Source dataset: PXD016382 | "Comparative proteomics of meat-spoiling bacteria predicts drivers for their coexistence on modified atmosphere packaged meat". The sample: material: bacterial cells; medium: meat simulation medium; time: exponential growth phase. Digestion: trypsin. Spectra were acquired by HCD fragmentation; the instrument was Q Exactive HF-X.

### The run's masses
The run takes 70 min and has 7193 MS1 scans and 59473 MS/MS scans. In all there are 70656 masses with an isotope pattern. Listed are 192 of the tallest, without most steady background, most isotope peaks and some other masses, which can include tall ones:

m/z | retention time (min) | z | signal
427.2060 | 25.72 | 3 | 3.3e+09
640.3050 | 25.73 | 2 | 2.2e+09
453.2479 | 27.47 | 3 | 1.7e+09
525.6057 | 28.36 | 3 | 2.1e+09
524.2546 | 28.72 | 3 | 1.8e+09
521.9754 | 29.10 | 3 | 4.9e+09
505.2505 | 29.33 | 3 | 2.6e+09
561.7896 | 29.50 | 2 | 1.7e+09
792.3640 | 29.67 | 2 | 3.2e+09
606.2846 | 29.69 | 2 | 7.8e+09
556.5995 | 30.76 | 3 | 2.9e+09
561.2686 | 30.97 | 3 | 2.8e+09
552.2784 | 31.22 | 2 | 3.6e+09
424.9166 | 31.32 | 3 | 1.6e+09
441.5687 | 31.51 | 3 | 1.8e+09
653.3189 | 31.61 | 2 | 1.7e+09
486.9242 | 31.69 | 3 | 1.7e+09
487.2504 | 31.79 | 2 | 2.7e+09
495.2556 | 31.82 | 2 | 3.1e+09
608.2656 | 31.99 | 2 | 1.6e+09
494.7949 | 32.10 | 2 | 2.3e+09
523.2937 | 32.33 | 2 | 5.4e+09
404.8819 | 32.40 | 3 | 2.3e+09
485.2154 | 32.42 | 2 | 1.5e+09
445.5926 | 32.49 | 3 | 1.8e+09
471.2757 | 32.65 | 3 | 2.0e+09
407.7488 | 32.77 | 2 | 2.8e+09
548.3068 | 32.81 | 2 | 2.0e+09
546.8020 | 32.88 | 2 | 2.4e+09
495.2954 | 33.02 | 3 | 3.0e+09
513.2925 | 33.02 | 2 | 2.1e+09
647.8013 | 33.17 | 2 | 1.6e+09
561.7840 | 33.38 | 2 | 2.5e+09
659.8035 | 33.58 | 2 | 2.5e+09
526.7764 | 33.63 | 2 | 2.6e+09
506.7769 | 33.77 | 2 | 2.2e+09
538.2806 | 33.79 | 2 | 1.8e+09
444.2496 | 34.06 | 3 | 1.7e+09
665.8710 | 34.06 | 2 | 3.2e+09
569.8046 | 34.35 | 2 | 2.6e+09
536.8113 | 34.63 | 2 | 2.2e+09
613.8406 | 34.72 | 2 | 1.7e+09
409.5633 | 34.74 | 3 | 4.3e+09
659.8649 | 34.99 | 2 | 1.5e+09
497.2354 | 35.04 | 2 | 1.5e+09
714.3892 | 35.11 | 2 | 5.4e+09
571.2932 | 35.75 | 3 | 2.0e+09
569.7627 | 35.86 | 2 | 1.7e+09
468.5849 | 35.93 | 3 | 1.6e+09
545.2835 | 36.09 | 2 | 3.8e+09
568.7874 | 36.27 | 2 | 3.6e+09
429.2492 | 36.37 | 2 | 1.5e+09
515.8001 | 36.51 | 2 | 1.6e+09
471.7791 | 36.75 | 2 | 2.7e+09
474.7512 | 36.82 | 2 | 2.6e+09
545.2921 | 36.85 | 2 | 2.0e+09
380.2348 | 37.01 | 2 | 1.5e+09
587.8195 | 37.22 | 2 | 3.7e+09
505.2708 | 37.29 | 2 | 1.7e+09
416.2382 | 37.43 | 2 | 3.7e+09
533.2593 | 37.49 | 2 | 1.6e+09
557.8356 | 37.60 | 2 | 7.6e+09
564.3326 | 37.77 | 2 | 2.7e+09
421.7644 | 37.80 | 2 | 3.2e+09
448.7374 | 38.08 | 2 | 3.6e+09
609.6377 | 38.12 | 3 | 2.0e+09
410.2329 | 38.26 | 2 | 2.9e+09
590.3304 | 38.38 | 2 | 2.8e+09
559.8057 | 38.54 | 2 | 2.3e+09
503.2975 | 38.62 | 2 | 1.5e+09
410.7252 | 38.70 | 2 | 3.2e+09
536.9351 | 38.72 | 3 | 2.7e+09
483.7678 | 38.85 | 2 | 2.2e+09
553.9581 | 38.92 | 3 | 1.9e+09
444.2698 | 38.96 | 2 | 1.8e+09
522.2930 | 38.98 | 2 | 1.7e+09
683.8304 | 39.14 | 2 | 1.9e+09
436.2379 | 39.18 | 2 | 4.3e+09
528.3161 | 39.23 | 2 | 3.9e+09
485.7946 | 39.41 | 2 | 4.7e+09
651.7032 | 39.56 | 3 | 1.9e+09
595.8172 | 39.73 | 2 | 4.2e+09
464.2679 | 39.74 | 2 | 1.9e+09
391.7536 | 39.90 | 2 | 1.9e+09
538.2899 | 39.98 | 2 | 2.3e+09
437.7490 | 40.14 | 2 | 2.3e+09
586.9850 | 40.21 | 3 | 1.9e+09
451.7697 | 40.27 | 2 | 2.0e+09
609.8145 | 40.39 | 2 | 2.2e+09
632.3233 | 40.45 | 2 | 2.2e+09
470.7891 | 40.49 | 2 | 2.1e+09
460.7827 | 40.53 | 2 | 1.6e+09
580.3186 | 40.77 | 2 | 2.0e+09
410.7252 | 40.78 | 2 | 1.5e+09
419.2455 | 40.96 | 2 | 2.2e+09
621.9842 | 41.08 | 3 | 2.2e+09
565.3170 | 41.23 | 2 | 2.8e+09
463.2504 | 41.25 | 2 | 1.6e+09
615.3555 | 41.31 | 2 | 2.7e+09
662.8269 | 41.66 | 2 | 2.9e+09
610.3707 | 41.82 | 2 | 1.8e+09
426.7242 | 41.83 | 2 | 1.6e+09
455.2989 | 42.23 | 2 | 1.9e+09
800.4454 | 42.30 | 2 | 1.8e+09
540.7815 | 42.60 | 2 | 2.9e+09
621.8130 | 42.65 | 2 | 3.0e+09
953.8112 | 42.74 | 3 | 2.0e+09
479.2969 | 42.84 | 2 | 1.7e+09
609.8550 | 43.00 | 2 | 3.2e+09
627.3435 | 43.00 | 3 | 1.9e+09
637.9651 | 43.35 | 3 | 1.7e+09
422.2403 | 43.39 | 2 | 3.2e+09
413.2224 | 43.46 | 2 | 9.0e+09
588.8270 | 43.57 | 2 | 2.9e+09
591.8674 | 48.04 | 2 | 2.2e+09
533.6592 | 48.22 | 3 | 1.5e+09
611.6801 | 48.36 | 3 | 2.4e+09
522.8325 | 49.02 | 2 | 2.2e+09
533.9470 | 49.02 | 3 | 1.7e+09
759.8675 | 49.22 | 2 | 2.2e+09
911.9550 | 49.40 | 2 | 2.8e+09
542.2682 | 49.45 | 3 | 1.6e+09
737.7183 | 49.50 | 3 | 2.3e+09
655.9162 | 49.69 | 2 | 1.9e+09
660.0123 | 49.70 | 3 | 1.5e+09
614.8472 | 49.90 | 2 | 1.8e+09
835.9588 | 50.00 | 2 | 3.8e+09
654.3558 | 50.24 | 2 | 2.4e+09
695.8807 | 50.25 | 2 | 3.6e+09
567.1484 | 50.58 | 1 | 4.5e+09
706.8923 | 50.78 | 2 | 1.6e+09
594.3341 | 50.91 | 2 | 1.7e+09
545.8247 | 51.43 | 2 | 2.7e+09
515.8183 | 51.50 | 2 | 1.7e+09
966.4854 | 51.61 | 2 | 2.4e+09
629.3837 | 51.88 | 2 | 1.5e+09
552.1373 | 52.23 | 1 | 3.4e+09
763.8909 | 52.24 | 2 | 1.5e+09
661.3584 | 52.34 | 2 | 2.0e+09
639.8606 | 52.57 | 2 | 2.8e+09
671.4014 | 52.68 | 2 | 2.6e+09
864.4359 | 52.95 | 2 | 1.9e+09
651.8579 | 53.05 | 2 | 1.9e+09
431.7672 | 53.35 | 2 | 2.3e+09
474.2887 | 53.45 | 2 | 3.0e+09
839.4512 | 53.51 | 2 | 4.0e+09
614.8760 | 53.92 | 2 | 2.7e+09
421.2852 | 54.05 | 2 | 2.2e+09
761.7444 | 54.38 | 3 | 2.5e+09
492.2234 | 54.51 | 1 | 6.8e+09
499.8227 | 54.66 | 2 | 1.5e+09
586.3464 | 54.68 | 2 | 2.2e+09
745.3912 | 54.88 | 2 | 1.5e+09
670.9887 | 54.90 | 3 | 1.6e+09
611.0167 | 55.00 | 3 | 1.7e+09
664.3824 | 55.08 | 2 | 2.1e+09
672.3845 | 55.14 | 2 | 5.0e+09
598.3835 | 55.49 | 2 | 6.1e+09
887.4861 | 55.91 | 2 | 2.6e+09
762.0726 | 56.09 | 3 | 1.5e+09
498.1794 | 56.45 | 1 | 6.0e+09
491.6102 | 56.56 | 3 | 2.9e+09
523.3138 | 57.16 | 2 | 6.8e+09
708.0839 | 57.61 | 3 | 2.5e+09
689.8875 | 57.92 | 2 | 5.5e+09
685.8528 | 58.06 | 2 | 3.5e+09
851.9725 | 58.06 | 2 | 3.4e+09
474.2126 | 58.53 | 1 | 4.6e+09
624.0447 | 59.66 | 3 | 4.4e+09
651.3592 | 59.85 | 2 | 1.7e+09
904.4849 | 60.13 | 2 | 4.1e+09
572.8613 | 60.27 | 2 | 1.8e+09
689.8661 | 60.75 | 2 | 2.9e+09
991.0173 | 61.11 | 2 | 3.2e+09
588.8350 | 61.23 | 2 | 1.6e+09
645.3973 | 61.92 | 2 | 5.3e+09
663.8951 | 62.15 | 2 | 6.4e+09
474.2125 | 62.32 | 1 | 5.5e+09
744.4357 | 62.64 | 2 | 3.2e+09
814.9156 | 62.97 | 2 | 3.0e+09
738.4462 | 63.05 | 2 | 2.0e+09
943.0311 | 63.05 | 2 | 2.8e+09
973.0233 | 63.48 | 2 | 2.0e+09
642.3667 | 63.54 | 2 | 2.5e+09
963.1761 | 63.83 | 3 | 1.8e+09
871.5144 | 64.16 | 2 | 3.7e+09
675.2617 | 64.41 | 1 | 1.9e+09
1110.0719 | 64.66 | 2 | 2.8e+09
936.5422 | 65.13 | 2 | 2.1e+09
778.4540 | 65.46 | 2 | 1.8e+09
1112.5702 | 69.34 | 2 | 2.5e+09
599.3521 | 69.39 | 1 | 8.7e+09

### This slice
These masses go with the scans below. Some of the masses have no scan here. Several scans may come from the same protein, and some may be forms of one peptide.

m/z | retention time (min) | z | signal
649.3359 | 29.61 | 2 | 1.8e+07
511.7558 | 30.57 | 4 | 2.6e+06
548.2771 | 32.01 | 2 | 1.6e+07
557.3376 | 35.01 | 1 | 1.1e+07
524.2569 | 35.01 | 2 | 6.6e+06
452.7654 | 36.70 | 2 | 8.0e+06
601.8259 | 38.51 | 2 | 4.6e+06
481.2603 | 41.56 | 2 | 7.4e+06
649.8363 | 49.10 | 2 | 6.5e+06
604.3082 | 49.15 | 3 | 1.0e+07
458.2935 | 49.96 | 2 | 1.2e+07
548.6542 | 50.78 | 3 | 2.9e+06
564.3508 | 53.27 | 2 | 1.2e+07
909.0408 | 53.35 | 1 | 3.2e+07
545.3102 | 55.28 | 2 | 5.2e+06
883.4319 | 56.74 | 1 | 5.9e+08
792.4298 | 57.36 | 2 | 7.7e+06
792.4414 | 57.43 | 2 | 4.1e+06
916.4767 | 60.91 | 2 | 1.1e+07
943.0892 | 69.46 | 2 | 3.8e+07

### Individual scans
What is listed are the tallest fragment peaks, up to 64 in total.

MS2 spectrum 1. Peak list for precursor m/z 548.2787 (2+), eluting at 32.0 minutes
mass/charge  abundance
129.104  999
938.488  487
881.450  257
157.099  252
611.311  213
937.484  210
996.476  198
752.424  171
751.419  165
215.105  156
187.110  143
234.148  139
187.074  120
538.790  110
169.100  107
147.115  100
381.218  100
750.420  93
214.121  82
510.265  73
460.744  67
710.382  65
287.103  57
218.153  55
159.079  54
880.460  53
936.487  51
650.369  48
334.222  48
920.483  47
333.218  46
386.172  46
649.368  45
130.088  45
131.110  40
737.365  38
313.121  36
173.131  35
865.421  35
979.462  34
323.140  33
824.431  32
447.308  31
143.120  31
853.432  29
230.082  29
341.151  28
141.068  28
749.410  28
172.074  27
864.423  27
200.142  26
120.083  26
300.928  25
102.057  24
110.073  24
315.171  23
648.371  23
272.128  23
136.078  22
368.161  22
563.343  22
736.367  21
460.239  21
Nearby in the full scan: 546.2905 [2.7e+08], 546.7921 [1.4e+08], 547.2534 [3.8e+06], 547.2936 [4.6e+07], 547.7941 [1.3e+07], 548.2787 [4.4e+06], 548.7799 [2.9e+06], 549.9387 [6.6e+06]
Sequence: VDGNVTEYAK
Match probability: 99%
Ion assignments:
y1 147.115
y2 218.153
y3 381.218
y4 510.265
y5 611.311
y6 710.382
y7 824.431
y8 881.450
y9 996.476
b2 215.105
b3 272.128
b4 386.172
y1-H2O 129.104
y1-NH3 130.088
y2-H2O 200.142
y8-NH3 864.423
b4-H2O 368.161
a2 187.110
internal DGN 287.103
internal NVT 315.171
immonium E 102.057
immonium Y 136.078

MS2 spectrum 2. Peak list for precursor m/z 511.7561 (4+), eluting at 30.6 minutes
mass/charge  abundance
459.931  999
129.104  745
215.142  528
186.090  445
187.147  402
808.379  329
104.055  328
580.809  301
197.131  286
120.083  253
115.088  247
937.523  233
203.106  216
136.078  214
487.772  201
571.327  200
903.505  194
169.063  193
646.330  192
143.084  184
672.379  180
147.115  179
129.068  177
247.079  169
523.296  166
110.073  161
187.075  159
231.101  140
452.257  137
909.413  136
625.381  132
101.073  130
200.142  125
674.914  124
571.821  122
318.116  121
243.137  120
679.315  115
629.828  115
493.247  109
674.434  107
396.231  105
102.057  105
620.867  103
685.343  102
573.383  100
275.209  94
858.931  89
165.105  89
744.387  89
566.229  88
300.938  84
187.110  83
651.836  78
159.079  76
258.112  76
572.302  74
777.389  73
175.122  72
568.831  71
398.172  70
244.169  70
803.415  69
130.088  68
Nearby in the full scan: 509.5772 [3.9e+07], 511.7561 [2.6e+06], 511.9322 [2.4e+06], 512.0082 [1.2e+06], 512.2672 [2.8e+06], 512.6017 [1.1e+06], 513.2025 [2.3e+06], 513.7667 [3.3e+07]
Sequence: AAGQYTQETYKMPDGQKK
Match probability: 90%
Ion assignments:
y1 147.115
y2 275.209
y6 672.379
y7 803.415
y13^2 777.389
y14^2 858.931
b2 143.084
y1-H2O 129.104
y1-NH3 130.088
a2 115.088
immonium Q 101.073
immonium E 102.057
immonium M 104.055
immonium Y 136.078
Likely interfering peptide: ITEIDM[Oxidation]ER, 2+, precursor 511.75. Ions: y1 175.122, b2 215.142, y4 566.229, b5 572.302, y5 679.315, y7 909.413

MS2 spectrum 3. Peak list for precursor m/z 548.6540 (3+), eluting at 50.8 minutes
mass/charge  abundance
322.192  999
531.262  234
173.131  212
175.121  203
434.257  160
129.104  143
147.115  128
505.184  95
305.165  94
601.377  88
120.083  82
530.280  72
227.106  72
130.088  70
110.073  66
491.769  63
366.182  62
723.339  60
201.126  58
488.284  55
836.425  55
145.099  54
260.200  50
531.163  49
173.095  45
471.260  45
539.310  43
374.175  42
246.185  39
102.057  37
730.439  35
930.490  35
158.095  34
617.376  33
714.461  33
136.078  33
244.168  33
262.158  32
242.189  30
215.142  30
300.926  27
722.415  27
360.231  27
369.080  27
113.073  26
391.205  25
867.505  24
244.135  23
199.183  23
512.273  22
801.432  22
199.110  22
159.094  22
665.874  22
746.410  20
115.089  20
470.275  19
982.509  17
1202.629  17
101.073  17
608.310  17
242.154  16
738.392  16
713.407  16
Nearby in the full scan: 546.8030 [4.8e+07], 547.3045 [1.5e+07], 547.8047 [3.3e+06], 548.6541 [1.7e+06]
Sequence: SLIKTEEELIQNVK
Match probability: 99%
Ion assignments:
y1 147.115
y2 246.185
y3 360.231
y4 488.284
y5 601.377
y6 714.461
y10 1202.629
y11^2 665.874
y12^2 722.415
b2 201.126
b8 930.490
y1-H2O 129.104
y1-NH3 130.088
y4-NH3 471.260
y12-H2O^2 713.407
a2 173.131
immonium Q 101.073
immonium E 102.057

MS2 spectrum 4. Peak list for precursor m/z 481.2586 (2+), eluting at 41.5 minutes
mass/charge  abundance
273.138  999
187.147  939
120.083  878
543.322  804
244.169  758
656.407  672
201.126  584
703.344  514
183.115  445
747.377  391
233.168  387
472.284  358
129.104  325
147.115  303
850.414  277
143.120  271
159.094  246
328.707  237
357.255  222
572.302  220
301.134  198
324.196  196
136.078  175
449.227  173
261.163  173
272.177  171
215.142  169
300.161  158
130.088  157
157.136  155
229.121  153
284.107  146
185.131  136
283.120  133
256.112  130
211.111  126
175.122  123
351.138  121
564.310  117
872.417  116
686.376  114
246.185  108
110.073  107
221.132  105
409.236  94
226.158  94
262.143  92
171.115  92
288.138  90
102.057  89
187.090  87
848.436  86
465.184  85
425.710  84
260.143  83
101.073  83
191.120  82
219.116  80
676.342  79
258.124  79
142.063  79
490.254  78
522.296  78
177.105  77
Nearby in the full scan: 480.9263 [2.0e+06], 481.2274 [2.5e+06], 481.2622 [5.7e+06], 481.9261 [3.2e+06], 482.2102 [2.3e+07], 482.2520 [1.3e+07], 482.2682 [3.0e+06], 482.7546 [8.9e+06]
Sequence: TIAWEDVK
Match probability: 99%
Ion assignments:
y1 147.115
y2 246.185
y4 490.254
y5 676.342
y6 747.377
b2 215.142
y1-H2O 129.104
y1-NH3 130.088
a2 187.147
immonium E 102.057
immonium W 159.094

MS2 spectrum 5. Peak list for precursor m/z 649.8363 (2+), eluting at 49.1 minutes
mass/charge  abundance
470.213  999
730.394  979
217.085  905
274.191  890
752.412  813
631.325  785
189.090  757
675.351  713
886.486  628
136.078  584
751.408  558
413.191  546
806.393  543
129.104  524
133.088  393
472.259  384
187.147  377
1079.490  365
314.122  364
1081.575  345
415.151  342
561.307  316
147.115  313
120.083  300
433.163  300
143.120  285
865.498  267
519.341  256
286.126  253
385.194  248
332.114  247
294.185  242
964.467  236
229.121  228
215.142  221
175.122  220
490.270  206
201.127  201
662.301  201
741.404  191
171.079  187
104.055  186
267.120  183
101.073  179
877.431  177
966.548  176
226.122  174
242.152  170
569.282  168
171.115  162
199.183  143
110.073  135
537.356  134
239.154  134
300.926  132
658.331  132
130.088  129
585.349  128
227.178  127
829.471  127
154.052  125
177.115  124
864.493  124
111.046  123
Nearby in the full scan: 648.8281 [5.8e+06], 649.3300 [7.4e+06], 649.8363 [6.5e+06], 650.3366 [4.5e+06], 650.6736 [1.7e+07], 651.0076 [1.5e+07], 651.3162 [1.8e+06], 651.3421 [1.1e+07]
Sequence: C[Pyro-carbamidomethyl]GIVGVVGNQNAK
Match probability: 70%
Ion assignments:
y1 147.115
y6 631.325
y7 730.394
y8 829.471
y9 886.486
b3 314.122
b4 413.191
b5 470.213
b6 569.282
y1-H2O 129.104
y1-NH3 130.088
y2-NH3 201.127
a3 286.126
a4 385.194
immonium Q 101.073

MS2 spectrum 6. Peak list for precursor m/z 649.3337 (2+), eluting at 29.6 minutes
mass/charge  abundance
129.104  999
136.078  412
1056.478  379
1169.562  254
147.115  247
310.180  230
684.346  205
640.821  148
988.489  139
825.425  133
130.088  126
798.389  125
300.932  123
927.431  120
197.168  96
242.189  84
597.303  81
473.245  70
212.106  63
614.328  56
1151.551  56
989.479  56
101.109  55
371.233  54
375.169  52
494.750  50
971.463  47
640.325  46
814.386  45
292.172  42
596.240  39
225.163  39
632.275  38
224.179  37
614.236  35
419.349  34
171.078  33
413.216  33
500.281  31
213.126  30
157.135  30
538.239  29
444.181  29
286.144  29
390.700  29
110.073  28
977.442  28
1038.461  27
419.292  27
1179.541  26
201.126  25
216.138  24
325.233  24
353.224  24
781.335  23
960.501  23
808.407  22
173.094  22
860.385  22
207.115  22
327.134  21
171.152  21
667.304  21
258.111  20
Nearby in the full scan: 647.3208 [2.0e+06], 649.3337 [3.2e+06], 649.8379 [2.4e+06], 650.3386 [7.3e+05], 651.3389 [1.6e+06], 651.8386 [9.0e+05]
Sequence: KLEENPNYYK
Match probability: 99%
Ion assignments:
y1 147.115
y2 310.180
y3 473.245
y5 684.346
y6 798.389
y7 927.431
y8 1056.478
y9 1169.562
b2 242.189
b3 371.233
b4 500.281
b5 614.328
b7 825.425
b7^2 413.216
b8 988.489
b8^2 494.750
b9 1151.551
y1-H2O 129.104
y1-NH3 130.088
y2-H2O 292.172
y8-H2O 1038.461
b2-H2O 224.179
b2-NH3 225.163
b3-H2O 353.224
b5-NH3 597.303
b7-NH3 808.407
b8-NH3 971.463
a1 101.109
prec-H2O^2 640.325
prec-NH3^2 640.821
internal NP 212.106
internal PNY 375.169
internal PNYY 538.239
immonium Y 136.078

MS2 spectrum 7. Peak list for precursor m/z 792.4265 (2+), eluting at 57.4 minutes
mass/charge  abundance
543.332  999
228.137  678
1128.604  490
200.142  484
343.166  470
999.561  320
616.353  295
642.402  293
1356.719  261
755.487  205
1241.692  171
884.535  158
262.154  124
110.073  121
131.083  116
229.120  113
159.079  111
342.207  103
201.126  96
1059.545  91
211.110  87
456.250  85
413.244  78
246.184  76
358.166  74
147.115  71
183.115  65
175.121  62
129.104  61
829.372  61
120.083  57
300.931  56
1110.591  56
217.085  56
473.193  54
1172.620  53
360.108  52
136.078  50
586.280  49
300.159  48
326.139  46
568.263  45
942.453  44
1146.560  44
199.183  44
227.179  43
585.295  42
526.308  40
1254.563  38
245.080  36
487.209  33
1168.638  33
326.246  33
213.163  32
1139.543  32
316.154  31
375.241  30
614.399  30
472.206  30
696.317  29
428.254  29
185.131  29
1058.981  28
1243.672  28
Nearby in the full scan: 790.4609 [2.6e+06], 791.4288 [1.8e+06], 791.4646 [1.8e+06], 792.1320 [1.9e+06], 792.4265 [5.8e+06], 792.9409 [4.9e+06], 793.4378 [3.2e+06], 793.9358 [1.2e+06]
Sequence: NLDIEDELVPAISR
Match probability: 99%
Ion assignments:
y1 175.121
y2 262.154
y3 375.241
y5 543.332
y6 642.402
y7 755.487
y8 884.535
y9 999.561
y10 1128.604
y11 1241.692
y12 1356.719
b2 228.137
b3 343.166
b4 456.250
b5 585.295
b7 829.372
b8 942.453
y5-NH3 526.308
y10-H2O 1110.591
b2-NH3 211.110
b3-NH3 326.139
a2 200.142
a4 428.254
internal IS-H2O 183.115
internal AI 185.131
internal IS 201.126
internal LV 213.163
internal ED-CO 217.085
internal LD 229.120
internal ED 245.080
internal LDI 342.207
internal DIE 358.166
internal DIED 473.193
internal IEDE 487.209

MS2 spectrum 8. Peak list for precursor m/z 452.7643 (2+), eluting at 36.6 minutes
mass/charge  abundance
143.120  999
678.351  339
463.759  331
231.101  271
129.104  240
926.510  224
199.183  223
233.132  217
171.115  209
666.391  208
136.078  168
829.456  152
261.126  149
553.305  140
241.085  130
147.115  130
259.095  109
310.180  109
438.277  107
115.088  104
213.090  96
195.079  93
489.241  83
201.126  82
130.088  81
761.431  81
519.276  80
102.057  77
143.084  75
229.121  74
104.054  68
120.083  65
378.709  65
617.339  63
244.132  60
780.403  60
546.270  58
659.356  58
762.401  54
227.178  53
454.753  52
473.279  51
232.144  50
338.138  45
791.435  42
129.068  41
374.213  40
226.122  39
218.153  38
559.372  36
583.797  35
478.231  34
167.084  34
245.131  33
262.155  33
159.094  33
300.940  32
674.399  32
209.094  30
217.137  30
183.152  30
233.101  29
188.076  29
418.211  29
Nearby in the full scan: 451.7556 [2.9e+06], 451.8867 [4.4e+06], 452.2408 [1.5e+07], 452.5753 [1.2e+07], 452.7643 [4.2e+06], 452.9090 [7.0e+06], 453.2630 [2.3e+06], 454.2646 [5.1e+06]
Sequence: IISLSESR
Match probability: 90%
Ion assignments:
y2 262.155
y4 478.231
y6 678.351
y7 791.435
b2 227.178
a2 199.183
immonium E 102.057
Likely interfering peptide: AVEEPYLDKYK, 3+, precursor 452.24. Ions: y1 147.115, b2 171.115, y2 310.180, y3 438.277, y4 553.305, y5 666.391, y6 829.456, y7 926.510

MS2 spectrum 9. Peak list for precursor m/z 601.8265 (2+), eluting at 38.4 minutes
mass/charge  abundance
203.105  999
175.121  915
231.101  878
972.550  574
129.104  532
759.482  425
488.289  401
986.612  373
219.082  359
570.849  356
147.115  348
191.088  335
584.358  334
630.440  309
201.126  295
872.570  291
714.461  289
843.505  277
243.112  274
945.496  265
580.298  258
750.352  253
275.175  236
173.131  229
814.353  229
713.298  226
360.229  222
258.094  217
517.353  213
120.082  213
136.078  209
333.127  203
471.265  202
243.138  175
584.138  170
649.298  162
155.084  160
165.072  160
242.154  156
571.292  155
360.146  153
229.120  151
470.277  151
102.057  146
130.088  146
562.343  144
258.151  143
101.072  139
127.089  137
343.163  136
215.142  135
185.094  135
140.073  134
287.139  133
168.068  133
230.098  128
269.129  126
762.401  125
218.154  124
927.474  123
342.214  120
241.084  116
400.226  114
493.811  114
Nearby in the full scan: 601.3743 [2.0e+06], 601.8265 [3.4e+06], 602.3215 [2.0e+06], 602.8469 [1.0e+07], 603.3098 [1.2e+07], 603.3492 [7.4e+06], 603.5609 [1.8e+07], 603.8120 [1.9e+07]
Against scan 3, this peptide measures about 441.30 Da lighter. Recurring here: scan 3's y1, y3, y4 and y6.
Sequence: TEEELIQNVK
Match probability: 99%
Ion assignments:
y1 147.115
y3 360.229
y4 488.289
y6 714.461
y7 843.505
y8 972.550
b2 231.101
b3 360.146
y1-H2O 129.104
y1-NH3 130.088
y4-H2O 470.277
y4-NH3 471.265
a2 203.105
immonium Q 101.072
immonium E 102.057

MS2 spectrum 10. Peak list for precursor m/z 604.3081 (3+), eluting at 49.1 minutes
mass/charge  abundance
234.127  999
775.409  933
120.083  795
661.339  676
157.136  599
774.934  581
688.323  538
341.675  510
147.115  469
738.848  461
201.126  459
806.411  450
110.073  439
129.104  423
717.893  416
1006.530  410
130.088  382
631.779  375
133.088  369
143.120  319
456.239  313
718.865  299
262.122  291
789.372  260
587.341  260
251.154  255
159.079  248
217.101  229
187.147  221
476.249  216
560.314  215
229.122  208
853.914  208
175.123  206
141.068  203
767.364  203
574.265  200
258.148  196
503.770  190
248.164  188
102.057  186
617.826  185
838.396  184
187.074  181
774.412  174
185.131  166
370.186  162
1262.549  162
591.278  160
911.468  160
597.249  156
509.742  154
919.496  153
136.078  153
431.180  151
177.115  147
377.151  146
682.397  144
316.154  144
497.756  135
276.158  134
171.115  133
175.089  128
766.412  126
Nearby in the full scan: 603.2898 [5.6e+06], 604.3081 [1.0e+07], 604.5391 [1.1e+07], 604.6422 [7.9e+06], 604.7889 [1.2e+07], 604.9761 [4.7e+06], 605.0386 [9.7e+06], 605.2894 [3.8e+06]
Sequence: NFDLSDISISKDEATR
Match probability: 99%
Ion assignments:
y1 175.123
y4 476.249
y5 591.278
y7 806.411
y8 919.496
y9 1006.530
y9^2 503.770
y10^2 560.314
y11^2 617.826
y12^2 661.339
b2 262.122
b3 377.151
a2 234.127
internal DLS 316.154
internal DLSD 431.180
immonium E 102.057
immonium F 120.083

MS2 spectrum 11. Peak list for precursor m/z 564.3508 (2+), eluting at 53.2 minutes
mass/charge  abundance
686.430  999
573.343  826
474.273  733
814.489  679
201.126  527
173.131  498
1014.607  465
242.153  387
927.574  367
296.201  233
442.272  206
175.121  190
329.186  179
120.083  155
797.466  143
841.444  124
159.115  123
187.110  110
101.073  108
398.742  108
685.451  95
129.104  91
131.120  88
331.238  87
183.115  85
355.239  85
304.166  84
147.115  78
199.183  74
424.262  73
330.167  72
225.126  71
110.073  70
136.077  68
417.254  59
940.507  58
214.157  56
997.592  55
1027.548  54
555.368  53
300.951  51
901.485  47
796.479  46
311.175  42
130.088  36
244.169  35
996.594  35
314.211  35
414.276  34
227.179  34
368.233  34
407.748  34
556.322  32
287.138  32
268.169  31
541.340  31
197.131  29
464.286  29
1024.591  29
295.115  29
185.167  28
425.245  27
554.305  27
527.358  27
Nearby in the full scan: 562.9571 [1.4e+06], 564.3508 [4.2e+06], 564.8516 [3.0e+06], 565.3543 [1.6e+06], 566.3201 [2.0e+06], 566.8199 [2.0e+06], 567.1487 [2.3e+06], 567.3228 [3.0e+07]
Sequence: ISLQLVGIER
Match probability: 99%
Ion assignments:
y1 175.121
y2 304.166
y3 417.254
y4 474.273
y5 573.343
y6 686.430
y7 814.489
y7^2 407.748
y8 927.574
y8^2 464.286
y9 1014.607
b2 201.126
b3 314.211
b4 442.272
y2-NH3 287.138
y5-NH3 556.322
y7-H2O 796.479
y7-NH3 797.466
y7-H2O^2 398.742
y9-H2O 996.594
b2-H2O 183.115
b3-H2O 296.201
b4-H2O 424.262
b4-NH3 425.245
a2 173.131
a4 414.276
internal LQ-CO 214.157
internal LQ 242.153
internal SLQ-H2O 311.175
internal SLQ 329.186
internal LQL 355.239
immonium Q 101.073

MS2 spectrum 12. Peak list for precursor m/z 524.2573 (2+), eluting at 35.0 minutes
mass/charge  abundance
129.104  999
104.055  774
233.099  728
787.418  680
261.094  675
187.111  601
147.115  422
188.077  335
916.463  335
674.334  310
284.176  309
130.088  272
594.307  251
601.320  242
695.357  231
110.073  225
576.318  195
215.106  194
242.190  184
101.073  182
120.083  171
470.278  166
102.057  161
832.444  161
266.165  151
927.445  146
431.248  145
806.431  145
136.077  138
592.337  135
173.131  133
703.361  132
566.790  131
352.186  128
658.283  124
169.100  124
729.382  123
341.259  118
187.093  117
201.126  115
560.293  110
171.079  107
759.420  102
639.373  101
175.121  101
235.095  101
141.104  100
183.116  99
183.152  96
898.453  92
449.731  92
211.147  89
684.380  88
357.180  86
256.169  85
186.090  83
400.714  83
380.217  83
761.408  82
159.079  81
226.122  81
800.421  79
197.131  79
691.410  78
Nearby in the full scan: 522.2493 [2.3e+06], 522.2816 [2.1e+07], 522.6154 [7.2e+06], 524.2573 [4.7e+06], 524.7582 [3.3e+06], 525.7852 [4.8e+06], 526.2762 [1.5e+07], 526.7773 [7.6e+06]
Sequence: MELNEFHK
Match probability: 99%
Ion assignments:
y1 147.115
y2 284.176
y3 431.248
y4 560.293
y5 674.334
y6 787.418
y7 916.463
b2 261.094
y1-H2O 129.104
y1-NH3 130.088
y2-H2O 266.165
y7-H2O 898.453
y7-H2O^2 449.731
a2 233.099
internal ELN 357.180
immonium E 102.057
immonium M 104.055
immonium H 110.073
immonium F 120.083

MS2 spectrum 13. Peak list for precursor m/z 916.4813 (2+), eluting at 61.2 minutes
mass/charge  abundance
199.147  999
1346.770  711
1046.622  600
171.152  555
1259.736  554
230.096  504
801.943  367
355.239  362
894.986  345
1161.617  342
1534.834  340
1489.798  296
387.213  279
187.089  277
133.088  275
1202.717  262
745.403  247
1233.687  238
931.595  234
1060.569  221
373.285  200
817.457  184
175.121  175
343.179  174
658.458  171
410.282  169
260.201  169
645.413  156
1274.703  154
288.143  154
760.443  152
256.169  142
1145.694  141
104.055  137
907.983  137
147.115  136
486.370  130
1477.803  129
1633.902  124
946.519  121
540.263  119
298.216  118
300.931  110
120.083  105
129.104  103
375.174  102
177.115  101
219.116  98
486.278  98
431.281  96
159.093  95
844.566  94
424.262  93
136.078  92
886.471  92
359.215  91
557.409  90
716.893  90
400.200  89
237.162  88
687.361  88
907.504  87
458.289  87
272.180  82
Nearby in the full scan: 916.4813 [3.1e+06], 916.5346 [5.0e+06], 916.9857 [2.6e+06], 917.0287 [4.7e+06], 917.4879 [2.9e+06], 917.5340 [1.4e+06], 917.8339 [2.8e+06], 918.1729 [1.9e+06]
Sequence: no reliable match

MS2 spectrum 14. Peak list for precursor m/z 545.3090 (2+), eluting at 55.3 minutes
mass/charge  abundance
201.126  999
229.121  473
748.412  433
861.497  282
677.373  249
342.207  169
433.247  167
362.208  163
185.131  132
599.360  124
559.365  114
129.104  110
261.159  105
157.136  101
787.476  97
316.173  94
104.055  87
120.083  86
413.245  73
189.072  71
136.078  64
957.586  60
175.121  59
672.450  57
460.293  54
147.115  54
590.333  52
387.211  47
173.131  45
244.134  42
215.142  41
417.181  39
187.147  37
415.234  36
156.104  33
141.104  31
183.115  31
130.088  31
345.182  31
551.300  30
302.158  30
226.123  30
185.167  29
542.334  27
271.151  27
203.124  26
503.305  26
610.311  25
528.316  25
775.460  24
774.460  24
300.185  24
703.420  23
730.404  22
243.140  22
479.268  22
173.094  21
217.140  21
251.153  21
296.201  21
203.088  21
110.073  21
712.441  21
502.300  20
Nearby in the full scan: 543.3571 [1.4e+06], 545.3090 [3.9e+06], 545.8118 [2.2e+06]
Sequence: DIIAMLATNK
Match probability: 99%
Ion assignments:
y1 147.115
y2 261.159
y3 362.208
y4 433.247
y6 677.373
y7 748.412
y8 861.497
b2 229.121
b3 342.207
b4 413.245
y1-H2O 129.104
y1-NH3 130.088
y2-NH3 244.134
y3-NH3 345.182
y4-H2O 415.234
y5-H2O 528.316
y7-H2O 730.404
a2 201.126
internal IA-CO 157.136
internal AT 173.094
internal IA 185.131
internal AM 203.088
internal IAM 316.173
internal AMLA 387.211
immonium M 104.055

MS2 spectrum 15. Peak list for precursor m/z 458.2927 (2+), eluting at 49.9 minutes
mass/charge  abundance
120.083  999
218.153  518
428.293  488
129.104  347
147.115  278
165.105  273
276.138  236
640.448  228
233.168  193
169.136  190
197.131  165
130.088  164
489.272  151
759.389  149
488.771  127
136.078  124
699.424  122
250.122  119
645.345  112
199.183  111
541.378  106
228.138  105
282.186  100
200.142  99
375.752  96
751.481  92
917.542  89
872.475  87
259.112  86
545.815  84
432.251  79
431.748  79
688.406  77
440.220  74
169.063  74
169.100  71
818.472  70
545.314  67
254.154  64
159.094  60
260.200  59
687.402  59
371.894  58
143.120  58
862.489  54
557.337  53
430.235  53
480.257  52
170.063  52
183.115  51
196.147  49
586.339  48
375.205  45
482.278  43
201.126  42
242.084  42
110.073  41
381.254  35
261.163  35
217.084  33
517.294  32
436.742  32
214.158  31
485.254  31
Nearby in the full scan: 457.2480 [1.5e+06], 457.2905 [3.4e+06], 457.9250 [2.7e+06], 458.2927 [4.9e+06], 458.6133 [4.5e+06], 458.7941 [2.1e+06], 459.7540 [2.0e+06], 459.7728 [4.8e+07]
Sequence: FQVIPAIK
Match probability: 99%
Ion assignments:
y1 147.115
y2 260.200
y4 428.293
y5 541.378
y6 640.448
b2 276.138
b3 375.205
y1-H2O 129.104
y1-NH3 130.088
y7-NH3 751.481
b2-NH3 259.112
internal IPA 282.186
internal VIPA 381.254
immonium F 120.083

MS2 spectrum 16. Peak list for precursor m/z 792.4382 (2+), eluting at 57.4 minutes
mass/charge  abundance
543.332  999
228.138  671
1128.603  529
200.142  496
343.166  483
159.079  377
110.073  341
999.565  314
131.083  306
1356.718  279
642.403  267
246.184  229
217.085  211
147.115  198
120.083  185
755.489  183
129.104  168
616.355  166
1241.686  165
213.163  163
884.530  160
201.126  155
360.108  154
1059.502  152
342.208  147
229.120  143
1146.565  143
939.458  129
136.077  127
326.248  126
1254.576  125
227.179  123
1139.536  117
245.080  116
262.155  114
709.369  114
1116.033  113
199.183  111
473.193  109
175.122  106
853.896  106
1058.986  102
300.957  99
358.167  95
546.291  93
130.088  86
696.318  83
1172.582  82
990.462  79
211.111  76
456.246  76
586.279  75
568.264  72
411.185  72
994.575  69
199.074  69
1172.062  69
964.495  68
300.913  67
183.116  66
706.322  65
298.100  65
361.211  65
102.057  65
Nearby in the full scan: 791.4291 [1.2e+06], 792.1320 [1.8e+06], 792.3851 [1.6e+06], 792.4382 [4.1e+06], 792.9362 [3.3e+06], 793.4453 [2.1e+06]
Same precursor as scan 7 and at about the same time. Shared peaks include scan 7's y5, y6, y7, y8, y9, y10, y11 and y12.
Sequence: NLDIEDELVPAISR
Match probability: 90%
Ion assignments:
y1 175.122
y2 262.155
y5 543.332
y6 642.403
y7 755.489
y8 884.530
y9 999.565
y10 1128.603
y11 1241.686
y12 1356.718
b2 228.138
b3 343.166
b4 456.246
b2-NH3 211.111
b5-NH3 568.264
a2 200.142
internal IS-H2O 183.116
internal IS 201.126
internal LV 213.163
internal ED-CO 217.085
internal LD 229.120
internal ED 245.080
internal LDI 342.208
internal DIE 358.167
internal DIED 473.193
immonium E 102.057

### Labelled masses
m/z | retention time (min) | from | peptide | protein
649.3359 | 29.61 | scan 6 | KLEENPNYYK | AIPR family protein (A0AAW8RAR8)
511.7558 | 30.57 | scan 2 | AAGQYTQETYKMPDGQKK | AIPR family protein (A0AAW8RAR8)
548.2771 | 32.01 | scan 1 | VDGNVTEYAK | AIPR family protein (A0AAW8RAR8)
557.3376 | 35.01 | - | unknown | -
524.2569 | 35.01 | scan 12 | MELNEFHK | AIPR family protein (A0AAW8RAR8)
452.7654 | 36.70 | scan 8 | IISLSESR | AIPR family protein (A0AAW8RAR8)
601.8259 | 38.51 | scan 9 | TEEELIQNVK | AIPR family protein (A0AAW8RAR8)
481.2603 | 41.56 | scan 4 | TIAWEDVK | AIPR family protein (A0AAW8RAR8)
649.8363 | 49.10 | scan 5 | C[Pyro-carbamidomethyl]GIVGVVGNQNAK (uncertain) | glmS, if the peptide is right
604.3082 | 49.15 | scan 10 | NFDLSDISISKDEATR | AIPR family protein (A0AAW8RAR8)
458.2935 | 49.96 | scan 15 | FQVIPAIK | AIPR family protein (A0AAW8RAR8)
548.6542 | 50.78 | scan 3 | SLIKTEEELIQNVK | AIPR family protein (A0AAW8RAR8)
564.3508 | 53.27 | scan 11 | ISLQLVGIER | AIPR family protein (A0AAW8RAR8)
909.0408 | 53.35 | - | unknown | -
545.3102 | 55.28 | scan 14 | DIIAMLATNK | AIPR family protein (A0AAW8RAR8)
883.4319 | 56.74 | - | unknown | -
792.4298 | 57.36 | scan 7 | NLDIEDELVPAISR | AIPR family protein (A0AAW8RAR8)
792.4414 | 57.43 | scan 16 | NLDIEDELVPAISR | AIPR family protein (A0AAW8RAR8)
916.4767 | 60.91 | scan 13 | unknown | -
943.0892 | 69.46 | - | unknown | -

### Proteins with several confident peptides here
- Scans 1, 2, 3, 4, 6, 7, 8, 9, 10, 11, 12, 14, 15 and 16: 13 peptides of AIPR family protein (MX635_10180, A0AAW8RAR8). These scans cover residues 1-8, 162-193, 206-213, 340-353, 402-419, 564-573, 575-582, 590-605, 629-638 and 657-666 of its 690 residues.